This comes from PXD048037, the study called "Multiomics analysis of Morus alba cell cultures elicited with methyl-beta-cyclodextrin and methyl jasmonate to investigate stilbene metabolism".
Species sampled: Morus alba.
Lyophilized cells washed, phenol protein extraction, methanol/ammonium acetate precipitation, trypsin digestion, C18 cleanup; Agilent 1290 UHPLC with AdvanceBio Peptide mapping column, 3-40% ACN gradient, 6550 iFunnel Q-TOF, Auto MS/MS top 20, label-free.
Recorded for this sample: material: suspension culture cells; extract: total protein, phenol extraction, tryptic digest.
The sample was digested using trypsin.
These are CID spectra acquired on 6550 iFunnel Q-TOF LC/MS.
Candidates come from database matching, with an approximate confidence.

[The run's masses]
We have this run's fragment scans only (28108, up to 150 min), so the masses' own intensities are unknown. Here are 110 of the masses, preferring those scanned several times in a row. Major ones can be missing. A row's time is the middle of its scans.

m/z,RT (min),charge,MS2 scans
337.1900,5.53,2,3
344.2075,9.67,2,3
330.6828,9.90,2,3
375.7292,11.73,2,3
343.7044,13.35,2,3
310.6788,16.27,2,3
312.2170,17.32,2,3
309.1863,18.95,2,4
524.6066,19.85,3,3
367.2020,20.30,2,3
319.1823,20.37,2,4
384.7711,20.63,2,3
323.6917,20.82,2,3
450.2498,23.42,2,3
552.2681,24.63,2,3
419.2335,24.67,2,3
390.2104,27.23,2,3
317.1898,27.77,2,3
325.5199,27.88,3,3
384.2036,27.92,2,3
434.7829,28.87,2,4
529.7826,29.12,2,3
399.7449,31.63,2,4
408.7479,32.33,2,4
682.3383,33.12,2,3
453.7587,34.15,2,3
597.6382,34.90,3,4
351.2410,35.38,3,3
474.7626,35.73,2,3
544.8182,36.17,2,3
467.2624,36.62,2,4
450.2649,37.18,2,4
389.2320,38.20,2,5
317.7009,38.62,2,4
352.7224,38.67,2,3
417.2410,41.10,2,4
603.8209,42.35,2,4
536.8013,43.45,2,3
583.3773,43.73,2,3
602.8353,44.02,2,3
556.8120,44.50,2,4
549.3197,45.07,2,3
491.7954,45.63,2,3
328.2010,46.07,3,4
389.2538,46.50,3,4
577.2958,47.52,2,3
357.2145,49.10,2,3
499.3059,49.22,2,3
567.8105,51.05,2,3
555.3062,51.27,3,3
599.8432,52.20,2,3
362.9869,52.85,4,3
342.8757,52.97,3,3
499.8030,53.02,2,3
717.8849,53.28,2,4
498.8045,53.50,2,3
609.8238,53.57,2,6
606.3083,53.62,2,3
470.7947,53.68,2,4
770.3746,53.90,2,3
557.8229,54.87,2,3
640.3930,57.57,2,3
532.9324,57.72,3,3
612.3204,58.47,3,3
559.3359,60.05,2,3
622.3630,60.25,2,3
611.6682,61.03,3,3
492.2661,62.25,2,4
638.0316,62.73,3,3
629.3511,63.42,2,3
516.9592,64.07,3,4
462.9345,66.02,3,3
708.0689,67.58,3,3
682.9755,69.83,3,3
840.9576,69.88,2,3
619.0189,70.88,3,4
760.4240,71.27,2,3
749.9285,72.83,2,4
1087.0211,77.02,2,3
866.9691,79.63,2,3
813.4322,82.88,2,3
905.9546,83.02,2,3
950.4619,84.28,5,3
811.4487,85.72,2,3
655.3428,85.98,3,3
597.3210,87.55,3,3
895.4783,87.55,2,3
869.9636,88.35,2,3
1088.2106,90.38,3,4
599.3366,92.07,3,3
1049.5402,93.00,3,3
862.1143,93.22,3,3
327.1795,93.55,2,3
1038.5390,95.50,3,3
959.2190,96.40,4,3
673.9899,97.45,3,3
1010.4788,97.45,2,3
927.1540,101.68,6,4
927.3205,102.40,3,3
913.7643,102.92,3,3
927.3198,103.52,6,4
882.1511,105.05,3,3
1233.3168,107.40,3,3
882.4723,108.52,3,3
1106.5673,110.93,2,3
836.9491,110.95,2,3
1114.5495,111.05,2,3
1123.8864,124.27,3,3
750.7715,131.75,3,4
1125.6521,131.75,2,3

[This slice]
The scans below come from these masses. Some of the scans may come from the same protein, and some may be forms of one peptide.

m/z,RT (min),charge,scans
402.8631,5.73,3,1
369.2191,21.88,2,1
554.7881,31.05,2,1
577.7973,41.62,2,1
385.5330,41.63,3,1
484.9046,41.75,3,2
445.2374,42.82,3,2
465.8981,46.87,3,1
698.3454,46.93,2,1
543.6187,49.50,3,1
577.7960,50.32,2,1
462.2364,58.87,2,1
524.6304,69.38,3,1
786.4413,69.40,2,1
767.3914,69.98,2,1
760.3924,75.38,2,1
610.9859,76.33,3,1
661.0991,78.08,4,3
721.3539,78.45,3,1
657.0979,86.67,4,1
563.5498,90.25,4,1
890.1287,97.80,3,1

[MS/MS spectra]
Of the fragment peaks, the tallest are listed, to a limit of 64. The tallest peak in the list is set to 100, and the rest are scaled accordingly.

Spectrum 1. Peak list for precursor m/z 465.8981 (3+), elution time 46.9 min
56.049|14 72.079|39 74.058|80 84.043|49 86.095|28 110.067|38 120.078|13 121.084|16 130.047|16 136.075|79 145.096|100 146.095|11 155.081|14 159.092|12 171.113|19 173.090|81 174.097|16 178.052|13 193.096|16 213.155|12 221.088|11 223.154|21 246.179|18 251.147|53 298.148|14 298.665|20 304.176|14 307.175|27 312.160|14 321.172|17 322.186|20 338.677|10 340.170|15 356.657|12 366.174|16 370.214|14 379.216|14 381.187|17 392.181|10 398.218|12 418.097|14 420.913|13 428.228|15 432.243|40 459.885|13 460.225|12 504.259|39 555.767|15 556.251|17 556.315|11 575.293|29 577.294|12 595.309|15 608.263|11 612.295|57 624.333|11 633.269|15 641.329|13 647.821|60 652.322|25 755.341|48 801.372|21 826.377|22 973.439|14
Peptide call: TALHFACGYGEVK (0.99)
Peaks accounted for: 72.079 Imm-V; 84.043 Imm-E-H2O; 86.095 Imm-L/I; 120.078 Imm-F; 136.075 Imm-Y; 145.096 a2; 155.081 b2-H2O; 173.090 b2; 223.154 int. LH-CO; 246.179 y2; 251.147 int. LH; 321.172 b6^2; 322.186 int. ALH; 392.181 b8-H2O^2; 398.218 int. LHF; 432.243 y4; 459.885 precursor-H2O^3; 460.225 precursor-NH3^3; 577.294 y5-H2O; 595.309 y5; 612.295 y11^2; 641.329 b6; 647.821 y12^2; 652.322 y6; 755.341 y7; 801.372 b8; 826.377 y8; 973.439 y9

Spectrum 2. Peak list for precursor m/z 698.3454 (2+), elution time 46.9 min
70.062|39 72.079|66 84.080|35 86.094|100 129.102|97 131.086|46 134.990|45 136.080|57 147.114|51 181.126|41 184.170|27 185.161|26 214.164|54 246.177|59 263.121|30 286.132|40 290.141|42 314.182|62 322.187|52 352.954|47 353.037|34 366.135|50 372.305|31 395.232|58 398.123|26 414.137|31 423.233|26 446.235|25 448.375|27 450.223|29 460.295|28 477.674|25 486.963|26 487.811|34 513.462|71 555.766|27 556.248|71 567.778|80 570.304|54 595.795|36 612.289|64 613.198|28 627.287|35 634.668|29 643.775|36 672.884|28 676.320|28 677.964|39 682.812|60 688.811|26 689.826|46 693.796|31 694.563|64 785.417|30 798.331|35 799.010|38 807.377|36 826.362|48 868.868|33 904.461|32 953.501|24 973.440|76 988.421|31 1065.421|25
The same neutral mass as scan 1, in a different charge state and at about the same time. Shared peaks include scan 1's y2, y8, y9 and y11^2.
Peptide call: TALHFACGYGEVK (0.99)
Peaks accounted for: 72.079 Imm-V; 84.080 Imm-K-NH3; 86.094 Imm-L/I; 129.102 y1-H2O; 147.114 y1; 246.177 y2; 322.187 int. ALH; 423.233 b4; 555.766 y10^2; 570.304 b5; 612.289 y11^2; 689.826 precursor-NH3^2; 826.362 y8; 973.440 y9

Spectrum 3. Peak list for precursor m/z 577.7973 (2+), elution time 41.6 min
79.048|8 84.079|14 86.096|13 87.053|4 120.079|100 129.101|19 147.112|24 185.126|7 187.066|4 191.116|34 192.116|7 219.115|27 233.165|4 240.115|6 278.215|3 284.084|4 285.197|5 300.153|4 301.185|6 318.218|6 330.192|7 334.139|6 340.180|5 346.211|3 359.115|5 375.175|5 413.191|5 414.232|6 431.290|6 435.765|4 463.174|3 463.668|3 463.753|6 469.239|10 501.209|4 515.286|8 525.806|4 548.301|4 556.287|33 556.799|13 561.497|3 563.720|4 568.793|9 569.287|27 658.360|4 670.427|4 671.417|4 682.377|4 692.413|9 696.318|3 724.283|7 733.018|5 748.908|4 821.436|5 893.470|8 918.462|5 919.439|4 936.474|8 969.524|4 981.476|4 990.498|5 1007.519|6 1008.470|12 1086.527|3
Peptide call: FADENFIK[Carbamyl]K (0.90)
Peaks accounted for: 84.079 Imm-K-NH3; 86.096 Imm-L/I; 87.053 Imm-N; 120.079 Imm-F; 129.101 y1-H2O; 147.112 y1; 191.116 a2; 219.115 b2; 301.185 y2-NH3; 318.218 y2; 334.139 b3; 359.115 int. DEN; 431.290 y3; 463.174 b4; 568.793 precursor-H2O^2; 569.287 precursor-NH3^2; 692.413 y5; 724.283 b6; 821.436 y6; 918.462 y7-H2O; 919.439 y7-NH3; 936.474 y7; 990.498 y8-NH3; 1007.519 y8; 1008.470 b8

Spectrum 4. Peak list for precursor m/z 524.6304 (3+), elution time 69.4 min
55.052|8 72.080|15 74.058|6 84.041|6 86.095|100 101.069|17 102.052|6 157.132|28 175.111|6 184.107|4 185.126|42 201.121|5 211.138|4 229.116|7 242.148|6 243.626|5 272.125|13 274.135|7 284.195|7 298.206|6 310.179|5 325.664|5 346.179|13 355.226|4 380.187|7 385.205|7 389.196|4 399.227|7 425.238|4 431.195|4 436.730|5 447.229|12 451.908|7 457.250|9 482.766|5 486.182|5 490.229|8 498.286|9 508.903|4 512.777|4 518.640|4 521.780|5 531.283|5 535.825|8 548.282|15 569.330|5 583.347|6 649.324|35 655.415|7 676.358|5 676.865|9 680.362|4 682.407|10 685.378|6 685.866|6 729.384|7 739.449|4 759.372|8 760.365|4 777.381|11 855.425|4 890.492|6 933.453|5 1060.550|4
Peptide call: ALLDVGLIQTTTGNR (0.99)
Peaks accounted for: 72.080 Imm-V; 86.095 Imm-L/I; 157.132 a2; 185.126 b2; 201.121 int. LD-CO; 229.116 int. LD; 242.148 int. IQ; 272.125 int. DVG; 284.195 int. GLI; 346.179 y3; 380.187 y7-H2O^2; 385.205 int. LDVG; 389.196 y7^2; 436.730 y8-H2O^2; 447.229 y4; 521.780 y10-H2O^2; 548.282 y5; 569.330 b6; 649.324 y6; 682.407 b7; 685.378 y13-H2O^2; 685.866 y13-NH3^2; 759.372 y7-H2O; 760.365 y7-NH3; 777.381 y7

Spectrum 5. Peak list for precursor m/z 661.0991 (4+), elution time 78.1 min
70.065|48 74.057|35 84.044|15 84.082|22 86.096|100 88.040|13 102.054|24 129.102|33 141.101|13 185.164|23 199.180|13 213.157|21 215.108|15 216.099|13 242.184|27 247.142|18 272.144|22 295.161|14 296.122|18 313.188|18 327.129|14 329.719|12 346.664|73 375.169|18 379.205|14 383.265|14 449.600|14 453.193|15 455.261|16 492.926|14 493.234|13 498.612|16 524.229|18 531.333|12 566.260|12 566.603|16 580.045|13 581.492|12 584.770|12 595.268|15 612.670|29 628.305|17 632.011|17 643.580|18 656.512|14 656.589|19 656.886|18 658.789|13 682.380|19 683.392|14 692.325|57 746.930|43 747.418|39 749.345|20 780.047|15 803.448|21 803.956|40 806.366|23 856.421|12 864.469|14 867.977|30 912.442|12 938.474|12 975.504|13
Peptide call: IKEDPSLKPILEEIETGGPAAMM[Oxidation]R (0.55); alternatively IKEDPSLKPILEEIETGGPAAM[Oxidation]MR (0.35)
Too few site-determining ions to place the modification firmly.
Peaks accounted for, taking the likeliest candidate: 70.065 Imm-P; 84.044 Imm-E-H2O; 84.082 Imm-K-NH3; 86.096 Imm-L/I; 88.040 Imm-D; 102.054 Imm-E; 216.099 int. TGG; 242.184 b2; 346.664 y6^2; 375.169 y7^2; 453.193 y3; 455.261 b12^3; 524.229 y4; 566.260 y11-H2O^2; 595.268 y5; 612.670 b16^3; 656.589 precursor-H2O^4; 692.325 y6; 746.930 b13^2; 749.345 y7; 803.448 b14^2; 803.956 b14^2 M+1; 806.366 y8; 867.977 b15^2

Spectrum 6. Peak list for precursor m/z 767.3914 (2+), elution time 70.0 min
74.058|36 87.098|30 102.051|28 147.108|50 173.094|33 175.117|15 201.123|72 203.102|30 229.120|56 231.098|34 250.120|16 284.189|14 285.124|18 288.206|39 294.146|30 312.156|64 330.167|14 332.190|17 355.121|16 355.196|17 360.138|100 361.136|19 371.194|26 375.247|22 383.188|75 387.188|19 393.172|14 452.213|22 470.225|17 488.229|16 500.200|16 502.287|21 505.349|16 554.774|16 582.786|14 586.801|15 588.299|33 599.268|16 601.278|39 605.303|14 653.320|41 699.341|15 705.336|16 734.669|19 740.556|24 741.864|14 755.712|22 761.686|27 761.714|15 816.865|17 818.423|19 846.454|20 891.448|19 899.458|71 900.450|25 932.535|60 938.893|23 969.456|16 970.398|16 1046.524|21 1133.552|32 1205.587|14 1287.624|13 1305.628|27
Peptide call: EVTASFGYDYILR (0.90)
Peaks accounted for: 74.058 Imm-T; 175.117 y1; 201.123 a2; 229.120 b2; 288.206 y2; 312.156 b3-H2O; 330.167 b3; 383.188 b4-H2O; 470.225 b5-H2O; 488.229 b5; 653.320 y11^2; 899.458 y7; 970.398 b9; 1046.524 y8; 1133.552 y9; 1287.624 y11-H2O; 1305.628 y11

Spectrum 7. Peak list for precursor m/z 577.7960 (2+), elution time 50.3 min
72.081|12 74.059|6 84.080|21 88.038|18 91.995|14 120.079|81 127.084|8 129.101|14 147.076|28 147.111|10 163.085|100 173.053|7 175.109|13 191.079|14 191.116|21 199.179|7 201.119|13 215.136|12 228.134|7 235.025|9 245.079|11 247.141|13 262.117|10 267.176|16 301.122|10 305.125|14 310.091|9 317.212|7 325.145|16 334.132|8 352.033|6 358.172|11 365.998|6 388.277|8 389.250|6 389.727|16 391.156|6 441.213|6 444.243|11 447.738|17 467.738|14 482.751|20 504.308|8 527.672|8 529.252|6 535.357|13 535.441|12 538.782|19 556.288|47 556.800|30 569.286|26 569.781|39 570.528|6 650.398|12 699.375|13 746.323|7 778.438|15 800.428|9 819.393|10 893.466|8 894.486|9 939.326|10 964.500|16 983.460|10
Peptide call: [Carbamyl]-FADENFIKK (0.85)
Peaks accounted for: 84.080 Imm-K-NH3; 88.038 Imm-D; 120.079 Imm-F; 129.101 y1-H2O; 147.111 y1; 163.085 a1; 191.079 b1; 262.117 b2; 389.250 int. FIK; 389.727 y6^2; 391.156 int. ENF; 482.751 y8^2; 535.357 y4; 569.286 precursor-NH3^2; 778.438 y6; 893.466 y7; 964.500 y8

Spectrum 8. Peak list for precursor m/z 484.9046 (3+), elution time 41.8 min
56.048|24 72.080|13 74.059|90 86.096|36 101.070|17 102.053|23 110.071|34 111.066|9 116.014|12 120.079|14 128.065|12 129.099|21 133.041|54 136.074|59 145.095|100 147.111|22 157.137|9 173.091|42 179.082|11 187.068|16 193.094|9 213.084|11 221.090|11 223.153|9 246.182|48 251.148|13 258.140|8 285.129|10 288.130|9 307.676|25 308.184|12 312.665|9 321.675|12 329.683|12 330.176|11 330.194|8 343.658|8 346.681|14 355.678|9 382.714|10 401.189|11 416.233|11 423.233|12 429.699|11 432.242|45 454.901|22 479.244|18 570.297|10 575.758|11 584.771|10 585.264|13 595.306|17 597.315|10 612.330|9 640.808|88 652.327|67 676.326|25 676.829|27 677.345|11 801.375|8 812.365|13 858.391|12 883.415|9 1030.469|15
Relative to scan 2, this peptide measures about 57.02 Da heavier. Shared peaks include that scan's b4, b5, y1 and y2. Moved by the same mass, divided by the ion's charge: scan 2's y9 to 1030.469, y11^2 to 640.808.
Peptide call: TALHFAC[Carbamidomethyl]GYGEVK (0.99)
Peaks accounted for: 72.080 Imm-V; 74.059 y1^2; 86.096 Imm-L/I; 110.071 Imm-H; 120.079 Imm-F; 133.041 Imm-C(cam); 136.074 Imm-Y; 145.095 a2; 147.111 y1; 173.091 b2; 221.090 int. GY; 223.153 int. LH-CO; 246.182 y2; 251.148 int. LH; 401.189 b7^2; 423.233 b4; 429.699 b8^2; 432.242 y4; 570.297 b5; 575.758 y10-NH3^2; 595.306 y5; 640.808 y11^2; 652.327 y6; 676.326 y12^2; 676.829 y12^2 M+1; 801.375 b7; 812.365 y7; 858.391 b8; 883.415 y8; 1030.469 y9

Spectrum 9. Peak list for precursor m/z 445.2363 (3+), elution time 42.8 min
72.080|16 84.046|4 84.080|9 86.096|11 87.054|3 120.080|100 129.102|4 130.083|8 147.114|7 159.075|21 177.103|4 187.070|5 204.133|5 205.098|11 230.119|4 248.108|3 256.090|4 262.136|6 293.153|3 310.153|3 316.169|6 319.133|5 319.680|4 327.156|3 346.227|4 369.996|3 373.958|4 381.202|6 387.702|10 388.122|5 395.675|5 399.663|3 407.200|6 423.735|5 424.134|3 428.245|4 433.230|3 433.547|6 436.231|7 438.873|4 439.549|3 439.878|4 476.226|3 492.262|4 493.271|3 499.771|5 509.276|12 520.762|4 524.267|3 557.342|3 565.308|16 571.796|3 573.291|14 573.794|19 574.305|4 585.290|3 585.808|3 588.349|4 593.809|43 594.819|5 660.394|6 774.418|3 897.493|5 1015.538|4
Peptide call: FGNLQHIYVDK (0.99)
Peaks accounted for: 72.080 Imm-V; 84.080 Imm-K-NH3; 86.096 Imm-L/I; 87.054 Imm-N; 120.080 Imm-F; 129.102 y1-H2O; 147.114 y1; 177.103 a2; 205.098 b2; 262.136 y2; 499.771 y8-NH3^2; 524.267 y4; 565.308 y9^2; 585.290 b10-H2O^2; 593.809 y10^2; 774.418 y6; 1015.538 y8

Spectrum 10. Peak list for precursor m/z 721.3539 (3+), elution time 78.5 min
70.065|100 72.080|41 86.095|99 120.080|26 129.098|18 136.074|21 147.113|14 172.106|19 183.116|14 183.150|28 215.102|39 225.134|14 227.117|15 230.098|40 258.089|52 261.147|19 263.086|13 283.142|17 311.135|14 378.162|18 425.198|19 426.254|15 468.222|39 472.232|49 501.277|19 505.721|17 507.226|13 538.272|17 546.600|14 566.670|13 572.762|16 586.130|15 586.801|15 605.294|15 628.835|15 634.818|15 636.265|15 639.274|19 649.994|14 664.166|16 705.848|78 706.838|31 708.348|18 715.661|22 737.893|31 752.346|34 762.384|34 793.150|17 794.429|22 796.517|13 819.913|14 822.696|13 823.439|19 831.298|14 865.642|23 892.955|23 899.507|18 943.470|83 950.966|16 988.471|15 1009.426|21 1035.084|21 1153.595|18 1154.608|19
Peptide call: VDYFNLPC[Carbamidomethyl]PIPYEEIHR (0.90)
Peaks accounted for: 70.065 Imm-P; 72.080 Imm-V; 86.095 Imm-L/I; 120.080 Imm-F; 136.074 Imm-Y; 215.102 b2; 258.089 int. PC[Carbamidomethyl]; 378.162 b3; 468.222 int. LPC[Carbamidomethyl]P; 472.232 y7^2; 507.226 b4-H2O; 639.274 b5; 705.848 y11^2; 715.661 precursor-NH3^3; 762.384 y12^2; 892.955 y14^2; 943.470 y7; 1009.426 b8; 1153.595 y9; 1154.608 y9 M+1

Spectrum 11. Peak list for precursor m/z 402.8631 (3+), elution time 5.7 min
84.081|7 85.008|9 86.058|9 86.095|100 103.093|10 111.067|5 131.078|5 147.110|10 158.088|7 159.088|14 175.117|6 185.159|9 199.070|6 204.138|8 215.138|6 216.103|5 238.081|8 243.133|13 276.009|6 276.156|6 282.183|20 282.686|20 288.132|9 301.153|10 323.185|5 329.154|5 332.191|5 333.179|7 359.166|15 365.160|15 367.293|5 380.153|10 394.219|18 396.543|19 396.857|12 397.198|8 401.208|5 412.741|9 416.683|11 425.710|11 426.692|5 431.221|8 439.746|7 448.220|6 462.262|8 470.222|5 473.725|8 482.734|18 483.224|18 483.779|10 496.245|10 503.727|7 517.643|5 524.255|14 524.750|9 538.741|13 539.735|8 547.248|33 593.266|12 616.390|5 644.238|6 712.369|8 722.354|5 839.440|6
Peptide call: LEDHEAHVEK (0.95)
Peaks accounted for: 84.081 Imm-K-NH3; 86.095 Imm-L/I; 147.110 y1; 215.138 a2; 243.133 b2; 276.156 y2; 396.857 precursor-H2O^3; 416.683 b7^2; 473.725 y8-H2O^2; 482.734 y8^2; 538.741 y9-NH3^2; 547.248 y9^2; 712.369 y6

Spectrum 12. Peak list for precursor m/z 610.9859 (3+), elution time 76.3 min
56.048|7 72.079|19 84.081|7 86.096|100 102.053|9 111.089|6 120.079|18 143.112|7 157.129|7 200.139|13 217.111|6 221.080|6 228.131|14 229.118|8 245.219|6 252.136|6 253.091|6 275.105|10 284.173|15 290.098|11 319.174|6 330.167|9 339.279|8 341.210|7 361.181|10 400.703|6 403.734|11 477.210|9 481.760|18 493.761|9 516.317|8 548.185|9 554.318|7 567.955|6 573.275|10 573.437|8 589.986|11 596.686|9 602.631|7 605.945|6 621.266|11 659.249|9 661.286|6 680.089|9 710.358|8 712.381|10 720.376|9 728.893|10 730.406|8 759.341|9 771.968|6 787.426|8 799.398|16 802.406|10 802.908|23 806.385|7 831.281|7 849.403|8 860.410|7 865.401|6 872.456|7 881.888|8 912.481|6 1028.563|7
Peptide call: LNM[Oxidation]GLNFILSAELDHK (0.90)
Peaks accounted for: 84.081 Imm-K-NH3; 86.096 Imm-L/I; 120.079 Imm-F; 200.139 a2; 228.131 b2; 284.173 y2; 720.376 y13-NH3^2; 728.893 y13^2; 799.398 y7; 802.406 y14^2; 806.385 b7; 912.481 y8

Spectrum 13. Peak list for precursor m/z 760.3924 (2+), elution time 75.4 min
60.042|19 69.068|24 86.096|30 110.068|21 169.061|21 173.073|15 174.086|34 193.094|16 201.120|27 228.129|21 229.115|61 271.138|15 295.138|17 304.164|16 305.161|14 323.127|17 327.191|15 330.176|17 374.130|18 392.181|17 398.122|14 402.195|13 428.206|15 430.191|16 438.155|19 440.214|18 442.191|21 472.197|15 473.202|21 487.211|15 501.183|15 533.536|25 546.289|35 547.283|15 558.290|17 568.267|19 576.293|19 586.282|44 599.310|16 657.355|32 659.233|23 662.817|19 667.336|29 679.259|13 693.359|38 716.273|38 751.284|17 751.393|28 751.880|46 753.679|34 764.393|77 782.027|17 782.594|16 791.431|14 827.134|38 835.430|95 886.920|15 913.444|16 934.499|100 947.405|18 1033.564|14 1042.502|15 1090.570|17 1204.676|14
Peptide call: IDSNGVVAAFLEER (0.99)
Peaks accounted for: 86.096 Imm-L/I; 201.120 a2; 229.115 b2; 271.138 int. NGV; 304.164 y2; 374.130 int. DSNG; 402.195 a4; 430.191 b4; 487.211 b5; 546.289 y4; 558.290 a6; 568.267 b6-H2O; 586.282 b6; 667.336 b7-H2O; 693.359 y5; 751.393 precursor-H2O^2; 751.880 precursor-NH3^2; 764.393 y6; 835.430 y7; 934.499 y8; 1033.564 y9; 1090.570 y10

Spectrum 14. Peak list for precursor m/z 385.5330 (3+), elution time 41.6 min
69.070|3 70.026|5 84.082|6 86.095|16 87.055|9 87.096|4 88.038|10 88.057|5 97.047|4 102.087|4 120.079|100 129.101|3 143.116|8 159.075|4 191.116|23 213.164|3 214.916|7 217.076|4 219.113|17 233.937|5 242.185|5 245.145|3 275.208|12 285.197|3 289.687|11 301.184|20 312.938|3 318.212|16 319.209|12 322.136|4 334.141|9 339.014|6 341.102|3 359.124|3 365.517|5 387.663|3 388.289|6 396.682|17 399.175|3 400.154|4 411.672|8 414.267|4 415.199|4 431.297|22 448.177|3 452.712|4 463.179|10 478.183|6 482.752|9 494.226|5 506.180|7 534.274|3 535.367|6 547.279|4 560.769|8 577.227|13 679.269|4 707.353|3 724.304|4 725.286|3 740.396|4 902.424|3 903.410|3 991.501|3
The same neutral mass as scan 3, at another charge and at about the same time. A modification may sit on another residue here, which would move the fragments between the two sites. Shared peaks include scan 3's b2, b3, b4, y2 and y3.
Peptide call: FADENFIKK[Carbamyl] (0.60); alternatively FADENFIK[Carbamyl]K (0.25)
Too few site-determining ions to place the modification firmly.
Peaks accounted for, taking the likeliest candidate: 84.082 Imm-K-NH3; 86.095 Imm-L/I; 87.055 Imm-N; 120.079 Imm-F; 191.116 a2; 219.113 b2; 242.185 int. IK; 289.687 y4^2; 301.184 y2-NH3; 318.212 y2; 334.141 b3; 414.267 y3-NH3; 431.297 y3; 463.179 b4; 577.227 b5; 724.304 b6

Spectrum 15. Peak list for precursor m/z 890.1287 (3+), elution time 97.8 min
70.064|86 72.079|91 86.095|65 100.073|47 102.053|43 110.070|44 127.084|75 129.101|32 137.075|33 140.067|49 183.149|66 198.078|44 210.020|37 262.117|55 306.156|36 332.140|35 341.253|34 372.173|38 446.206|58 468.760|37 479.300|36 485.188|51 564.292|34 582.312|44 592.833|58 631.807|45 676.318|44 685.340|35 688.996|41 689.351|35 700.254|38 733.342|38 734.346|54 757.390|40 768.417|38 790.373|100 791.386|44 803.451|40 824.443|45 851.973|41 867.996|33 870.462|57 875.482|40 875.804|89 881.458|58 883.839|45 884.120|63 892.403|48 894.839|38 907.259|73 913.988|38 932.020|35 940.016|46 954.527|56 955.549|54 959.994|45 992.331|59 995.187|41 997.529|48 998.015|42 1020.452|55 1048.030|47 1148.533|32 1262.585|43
Peptide call: IKEDPSLK[Carbamyl]PILEEIETGGPAAMMR (0.35)
Peaks accounted for: 70.064 Imm-P; 86.095 Imm-L/I; 306.156 y2; 372.173 int. LEE; 446.206 y9^2; 468.760 b8-H2O^2; 582.312 int. PILEE; 631.807 y12^2; 676.318 y6; 733.342 y7; 768.417 b13^2; 790.373 y8; 884.120 precursor-H2O^3; 940.016 b16^2; 954.527 b8; 959.994 b17-NH3^2; 1020.452 y10; 1262.585 y12

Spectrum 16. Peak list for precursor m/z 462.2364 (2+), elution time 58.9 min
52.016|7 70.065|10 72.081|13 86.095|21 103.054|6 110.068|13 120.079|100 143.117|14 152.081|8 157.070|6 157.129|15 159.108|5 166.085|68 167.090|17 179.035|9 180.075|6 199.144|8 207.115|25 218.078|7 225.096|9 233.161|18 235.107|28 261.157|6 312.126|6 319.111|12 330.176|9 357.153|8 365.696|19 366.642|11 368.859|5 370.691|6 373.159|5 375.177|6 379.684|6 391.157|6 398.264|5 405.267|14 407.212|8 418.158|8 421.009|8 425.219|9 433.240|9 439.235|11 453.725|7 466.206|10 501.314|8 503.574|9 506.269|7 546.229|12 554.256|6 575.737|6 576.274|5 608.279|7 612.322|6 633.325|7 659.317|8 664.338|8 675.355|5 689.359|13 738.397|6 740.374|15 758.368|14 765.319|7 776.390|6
Peptide call: FSLSHSVF (0.99)
Peaks accounted for: 72.081 Imm-V; 86.095 Imm-L/I; 120.079 Imm-F; 166.085 y1; 207.115 a2; 225.096 int. SH; 235.107 b2; 312.126 int. SHS; 330.176 b3-H2O; 370.691 b7-H2O^2; 453.725 precursor-NH3^2; 576.274 y5; 659.317 b6; 689.359 y6; 740.374 b7-H2O; 776.390 y7

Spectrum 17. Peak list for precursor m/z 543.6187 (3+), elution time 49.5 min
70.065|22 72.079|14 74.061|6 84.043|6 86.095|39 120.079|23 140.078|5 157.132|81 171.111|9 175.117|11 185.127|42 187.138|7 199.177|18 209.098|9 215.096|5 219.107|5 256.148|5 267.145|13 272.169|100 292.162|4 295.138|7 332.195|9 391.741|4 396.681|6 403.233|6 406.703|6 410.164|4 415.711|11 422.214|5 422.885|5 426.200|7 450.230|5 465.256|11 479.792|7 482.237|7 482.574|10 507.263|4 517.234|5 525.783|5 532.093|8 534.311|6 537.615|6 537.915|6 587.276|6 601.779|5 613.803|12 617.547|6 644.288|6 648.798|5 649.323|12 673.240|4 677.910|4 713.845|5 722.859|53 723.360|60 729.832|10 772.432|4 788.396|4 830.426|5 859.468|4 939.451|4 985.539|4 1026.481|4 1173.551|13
Peptide call: AIFALRDPTQEDPR (0.90)
Peaks accounted for: 70.065 Imm-P; 84.043 Imm-E-H2O; 86.095 Imm-L/I; 120.079 Imm-F; 157.132 a2; 175.117 y1; 185.127 b2; 272.169 y2; 332.195 b3; 403.233 b4; 482.237 y12^3; 482.574 y12^3 M+1; 537.615 precursor-H2O^3; 613.803 y10^2; 644.288 y5; 649.323 y11^2; 713.845 y12-H2O^2; 722.859 y12^2; 723.360 y12^2 M+1; 985.539 b9

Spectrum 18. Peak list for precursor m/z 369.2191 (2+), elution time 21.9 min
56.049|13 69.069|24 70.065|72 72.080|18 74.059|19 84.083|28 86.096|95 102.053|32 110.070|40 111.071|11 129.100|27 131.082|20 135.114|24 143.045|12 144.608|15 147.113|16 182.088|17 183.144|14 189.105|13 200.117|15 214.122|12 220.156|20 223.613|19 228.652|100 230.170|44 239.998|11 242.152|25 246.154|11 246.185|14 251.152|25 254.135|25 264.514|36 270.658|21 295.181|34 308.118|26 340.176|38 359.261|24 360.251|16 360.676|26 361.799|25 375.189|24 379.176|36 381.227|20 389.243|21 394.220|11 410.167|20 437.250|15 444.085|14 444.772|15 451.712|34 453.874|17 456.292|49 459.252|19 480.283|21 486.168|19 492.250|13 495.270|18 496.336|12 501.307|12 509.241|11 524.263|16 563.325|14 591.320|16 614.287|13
Peptide call: unknown

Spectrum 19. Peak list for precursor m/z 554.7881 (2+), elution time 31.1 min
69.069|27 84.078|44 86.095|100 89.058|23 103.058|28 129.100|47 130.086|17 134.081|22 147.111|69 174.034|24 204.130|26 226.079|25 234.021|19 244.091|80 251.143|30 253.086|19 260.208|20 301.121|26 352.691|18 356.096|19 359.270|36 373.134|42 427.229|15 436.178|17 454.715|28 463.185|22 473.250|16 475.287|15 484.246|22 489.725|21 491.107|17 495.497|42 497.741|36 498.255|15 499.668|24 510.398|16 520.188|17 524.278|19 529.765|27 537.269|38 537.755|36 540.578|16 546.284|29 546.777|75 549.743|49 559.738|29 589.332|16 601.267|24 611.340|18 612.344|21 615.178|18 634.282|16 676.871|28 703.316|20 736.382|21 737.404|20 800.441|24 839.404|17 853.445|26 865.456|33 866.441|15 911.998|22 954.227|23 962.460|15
Peptide call: [Formyl]-LNNQHDVLK (0.55)
Peaks accounted for: 86.095 Imm-L/I; 129.100 y1-H2O; 130.086 y1-NH3; 147.111 y1; 427.229 y7^2; 484.246 y8^2; 611.340 y5; 853.445 y7; 962.460 b8

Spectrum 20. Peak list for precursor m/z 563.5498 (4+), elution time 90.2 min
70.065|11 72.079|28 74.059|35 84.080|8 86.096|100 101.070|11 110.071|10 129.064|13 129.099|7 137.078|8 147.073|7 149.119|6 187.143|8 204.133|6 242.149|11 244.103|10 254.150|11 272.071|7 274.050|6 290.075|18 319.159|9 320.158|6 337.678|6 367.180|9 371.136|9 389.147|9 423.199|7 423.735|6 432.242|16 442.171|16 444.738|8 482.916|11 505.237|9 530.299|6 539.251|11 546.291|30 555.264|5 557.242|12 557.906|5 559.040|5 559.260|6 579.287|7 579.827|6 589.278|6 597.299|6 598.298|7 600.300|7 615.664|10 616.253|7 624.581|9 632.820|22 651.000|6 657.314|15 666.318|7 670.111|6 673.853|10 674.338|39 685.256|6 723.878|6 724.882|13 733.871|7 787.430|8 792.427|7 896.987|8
Peptide call: EC[Carbamidomethyl]VALLLEHGAAVTLQNLDGK (0.99)
Peaks accounted for: 72.079 Imm-V; 74.059 y1^2; 84.080 Imm-K-NH3; 86.096 Imm-L/I; 101.070 Imm-Q; 110.071 Imm-H; 129.064 int. GA; 204.133 y2; 242.149 int. LQ; 272.071 b2-H2O; 290.075 b2; 319.159 y3; 337.678 y6^2; 371.136 b3-H2O; 389.147 b3; 432.242 y4; 442.171 b4-H2O; 444.738 y8^2; 546.291 y5; 555.264 b5-H2O; 559.040 precursor-H2O^4; 597.299 b11^2; 632.820 b12^2; 657.314 y6-NH3; 674.338 y6; 723.878 b14-H2O^2; 787.430 y7

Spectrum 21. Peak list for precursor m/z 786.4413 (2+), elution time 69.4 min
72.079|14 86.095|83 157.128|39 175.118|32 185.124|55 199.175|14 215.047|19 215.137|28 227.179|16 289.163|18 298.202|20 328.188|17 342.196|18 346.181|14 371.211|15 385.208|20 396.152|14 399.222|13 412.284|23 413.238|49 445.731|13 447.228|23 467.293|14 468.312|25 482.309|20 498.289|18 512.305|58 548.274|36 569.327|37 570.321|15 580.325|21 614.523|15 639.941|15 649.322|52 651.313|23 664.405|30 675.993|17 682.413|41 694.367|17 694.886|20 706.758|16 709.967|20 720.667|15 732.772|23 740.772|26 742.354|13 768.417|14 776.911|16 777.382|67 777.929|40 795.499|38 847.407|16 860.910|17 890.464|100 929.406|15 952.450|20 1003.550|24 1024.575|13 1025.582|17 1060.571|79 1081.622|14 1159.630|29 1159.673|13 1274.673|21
Same neutral mass as scan 4, at another charge and at about the same time. The peaks in common include scan 4's b6, b7, y3, y4, y5, y6 and y7.
Peptide call: ALLDVGLIQTTTGNR (0.99)
Peaks accounted for: 72.079 Imm-V; 86.095 Imm-L/I; 175.118 y1; 289.163 y2; 328.188 int. LDV; 346.181 y3; 385.208 int. LDVG; 413.238 b4; 445.731 y8^2; 447.228 y4; 512.305 b5; 548.274 y5; 569.327 b6; 580.325 y11^2; 649.322 y6; 664.405 b7-H2O; 682.413 b7; 694.367 y13^2; 777.382 y7; 777.929 precursor-NH3^2; 795.499 b8; 890.464 y8; 1003.550 y9; 1060.571 y10; 1159.630 y11; 1274.673 y12

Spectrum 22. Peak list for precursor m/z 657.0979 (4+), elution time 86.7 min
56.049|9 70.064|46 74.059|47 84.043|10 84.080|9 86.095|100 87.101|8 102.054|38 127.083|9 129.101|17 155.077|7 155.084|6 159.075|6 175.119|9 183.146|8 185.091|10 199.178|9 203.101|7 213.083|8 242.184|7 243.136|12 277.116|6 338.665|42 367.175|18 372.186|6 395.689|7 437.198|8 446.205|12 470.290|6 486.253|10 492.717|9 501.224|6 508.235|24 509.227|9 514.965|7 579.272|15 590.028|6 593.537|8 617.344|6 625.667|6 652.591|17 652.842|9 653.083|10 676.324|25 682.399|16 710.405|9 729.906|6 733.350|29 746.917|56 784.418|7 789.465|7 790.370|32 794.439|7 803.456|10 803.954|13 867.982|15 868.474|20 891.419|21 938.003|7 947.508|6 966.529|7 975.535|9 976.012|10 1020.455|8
Peptide call: IKEDPSLKPILEEIETGGPAAMMR (0.99)
Peaks accounted for: 70.064 Imm-P; 74.059 Imm-T; 84.043 Imm-E-H2O; 84.080 Imm-K-NH3; 86.095 Imm-L/I; 102.054 Imm-E; 159.075 int. TG; 175.119 y1; 185.091 int. PS; 242.184 b2; 338.665 y6^2; 367.175 y7^2; 395.689 y8^2; 437.198 y3; 446.205 y9^2; 486.253 b4; 508.235 y4; 579.272 y5; 652.591 precursor-H2O^4; 652.842 precursor-NH3^4; 676.324 y6; 682.399 b12^2; 733.350 y7; 746.917 b13^2; 790.370 y8; 794.439 b14-H2O^2; 803.456 b14^2; 803.954 b14^2 M+1; 867.982 b15^2; 891.419 y9; 938.003 b17-H2O^2; 966.529 b18-H2O^2; 975.535 b18^2; 1020.455 y10

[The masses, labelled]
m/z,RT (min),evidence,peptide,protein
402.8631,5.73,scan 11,LEDHEAHVEK,Thioredoxin-like protein Clot (W9QYW1)
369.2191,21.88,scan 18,unknown,-
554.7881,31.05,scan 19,[Formyl]-LNNQHDVLK (uncertain),"Ankyrin repeat domain-containing protein 2 (W9QLS3), if the peptide is right"
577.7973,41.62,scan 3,FADENFIK[Carbamyl]K,Peptidyl-prolyl cis-trans isomerase (W9QSX5)
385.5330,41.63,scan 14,FADENFIKK[Carbamyl] (site uncertain),Peptidyl-prolyl cis-trans isomerase (W9QSX5)
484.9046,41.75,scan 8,TALHFAC[Carbamidomethyl]GYGEVK,Ankyrin repeat domain-containing protein 2 (W9QLS3)
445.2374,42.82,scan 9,FGNLQHIYVDK,RNA-binding protein 39 (W9S5F8)
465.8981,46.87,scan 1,TALHFACGYGEVK,Ankyrin repeat domain-containing protein 2 (W9QLS3)
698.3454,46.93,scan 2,TALHFACGYGEVK,Ankyrin repeat domain-containing protein 2 (W9QLS3)
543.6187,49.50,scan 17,AIFALRDPTQEDPR,"Succinate--CoA ligase [ADP-forming] subunit beta, mitochondrial (W9R0G6)"
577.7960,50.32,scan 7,[Carbamyl]-FADENFIKK,Peptidyl-prolyl cis-trans isomerase (W9QSX5)
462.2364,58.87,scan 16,FSLSHSVF,Mitochondrial import receptor subunit TOM40-1-like protein (W9RWE4)
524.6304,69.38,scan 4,ALLDVGLIQTTTGNR,60S ribosomal protein L5 (W9RF78)
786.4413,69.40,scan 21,ALLDVGLIQTTTGNR,60S ribosomal protein L5 (W9RF78)
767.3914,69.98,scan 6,EVTASFGYDYILR,Mitochondrial import receptor subunit TOM40-1-like protein (W9RWE4)
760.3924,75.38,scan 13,IDSNGVVAAFLEER,Mitochondrial import receptor subunit TOM40-1-like protein (W9RWE4)
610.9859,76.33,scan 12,LNM[Oxidation]GLNFILSAELDHK,Mitochondrial import receptor subunit TOM40-1-like protein (W9RWE4)
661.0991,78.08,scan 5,IKEDPSLKPILEEIETGGPAAMM[Oxidation]R (site uncertain),Ankyrin repeat domain-containing protein 2 (W9QLS3)
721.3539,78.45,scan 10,VDYFNLPC[Carbamidomethyl]PIPYEEIHR,Mitochondrial import receptor subunit TOM40-1-like protein (W9RWE4)
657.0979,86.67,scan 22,IKEDPSLKPILEEIETGGPAAMMR,Ankyrin repeat domain-containing protein 2 (W9QLS3)
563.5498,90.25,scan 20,EC[Carbamidomethyl]VALLLEHGAAVTLQNLDGK,Ankyrin repeat domain-containing protein 2 (W9QLS3)
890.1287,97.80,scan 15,IKEDPSLK[Carbamyl]PILEEIETGGPAAMMR (only a guess),"Ankyrin repeat domain-containing protein 2 (W9QLS3), if the peptide is right"

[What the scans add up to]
- Scans 1, 2, 5, 8, 20 and 22: 3 peptides of Ankyrin repeat domain-containing protein 2 (L484_013768, W9QLS3, Morus notabilis). These scans cover residues 241-264, 341-353 and 386-406 of its 430 residues. Scans 15 and 19 may belong here too.
- Scans 6, 10, 12, 13 and 16: 5 peptides of Mitochondrial import receptor subunit TOM40-1-like protein (L484_021734, W9RWE4, Morus notabilis). These scans cover residues 19-35, 61-68, 242-254 and 262-291 of its 305 residues.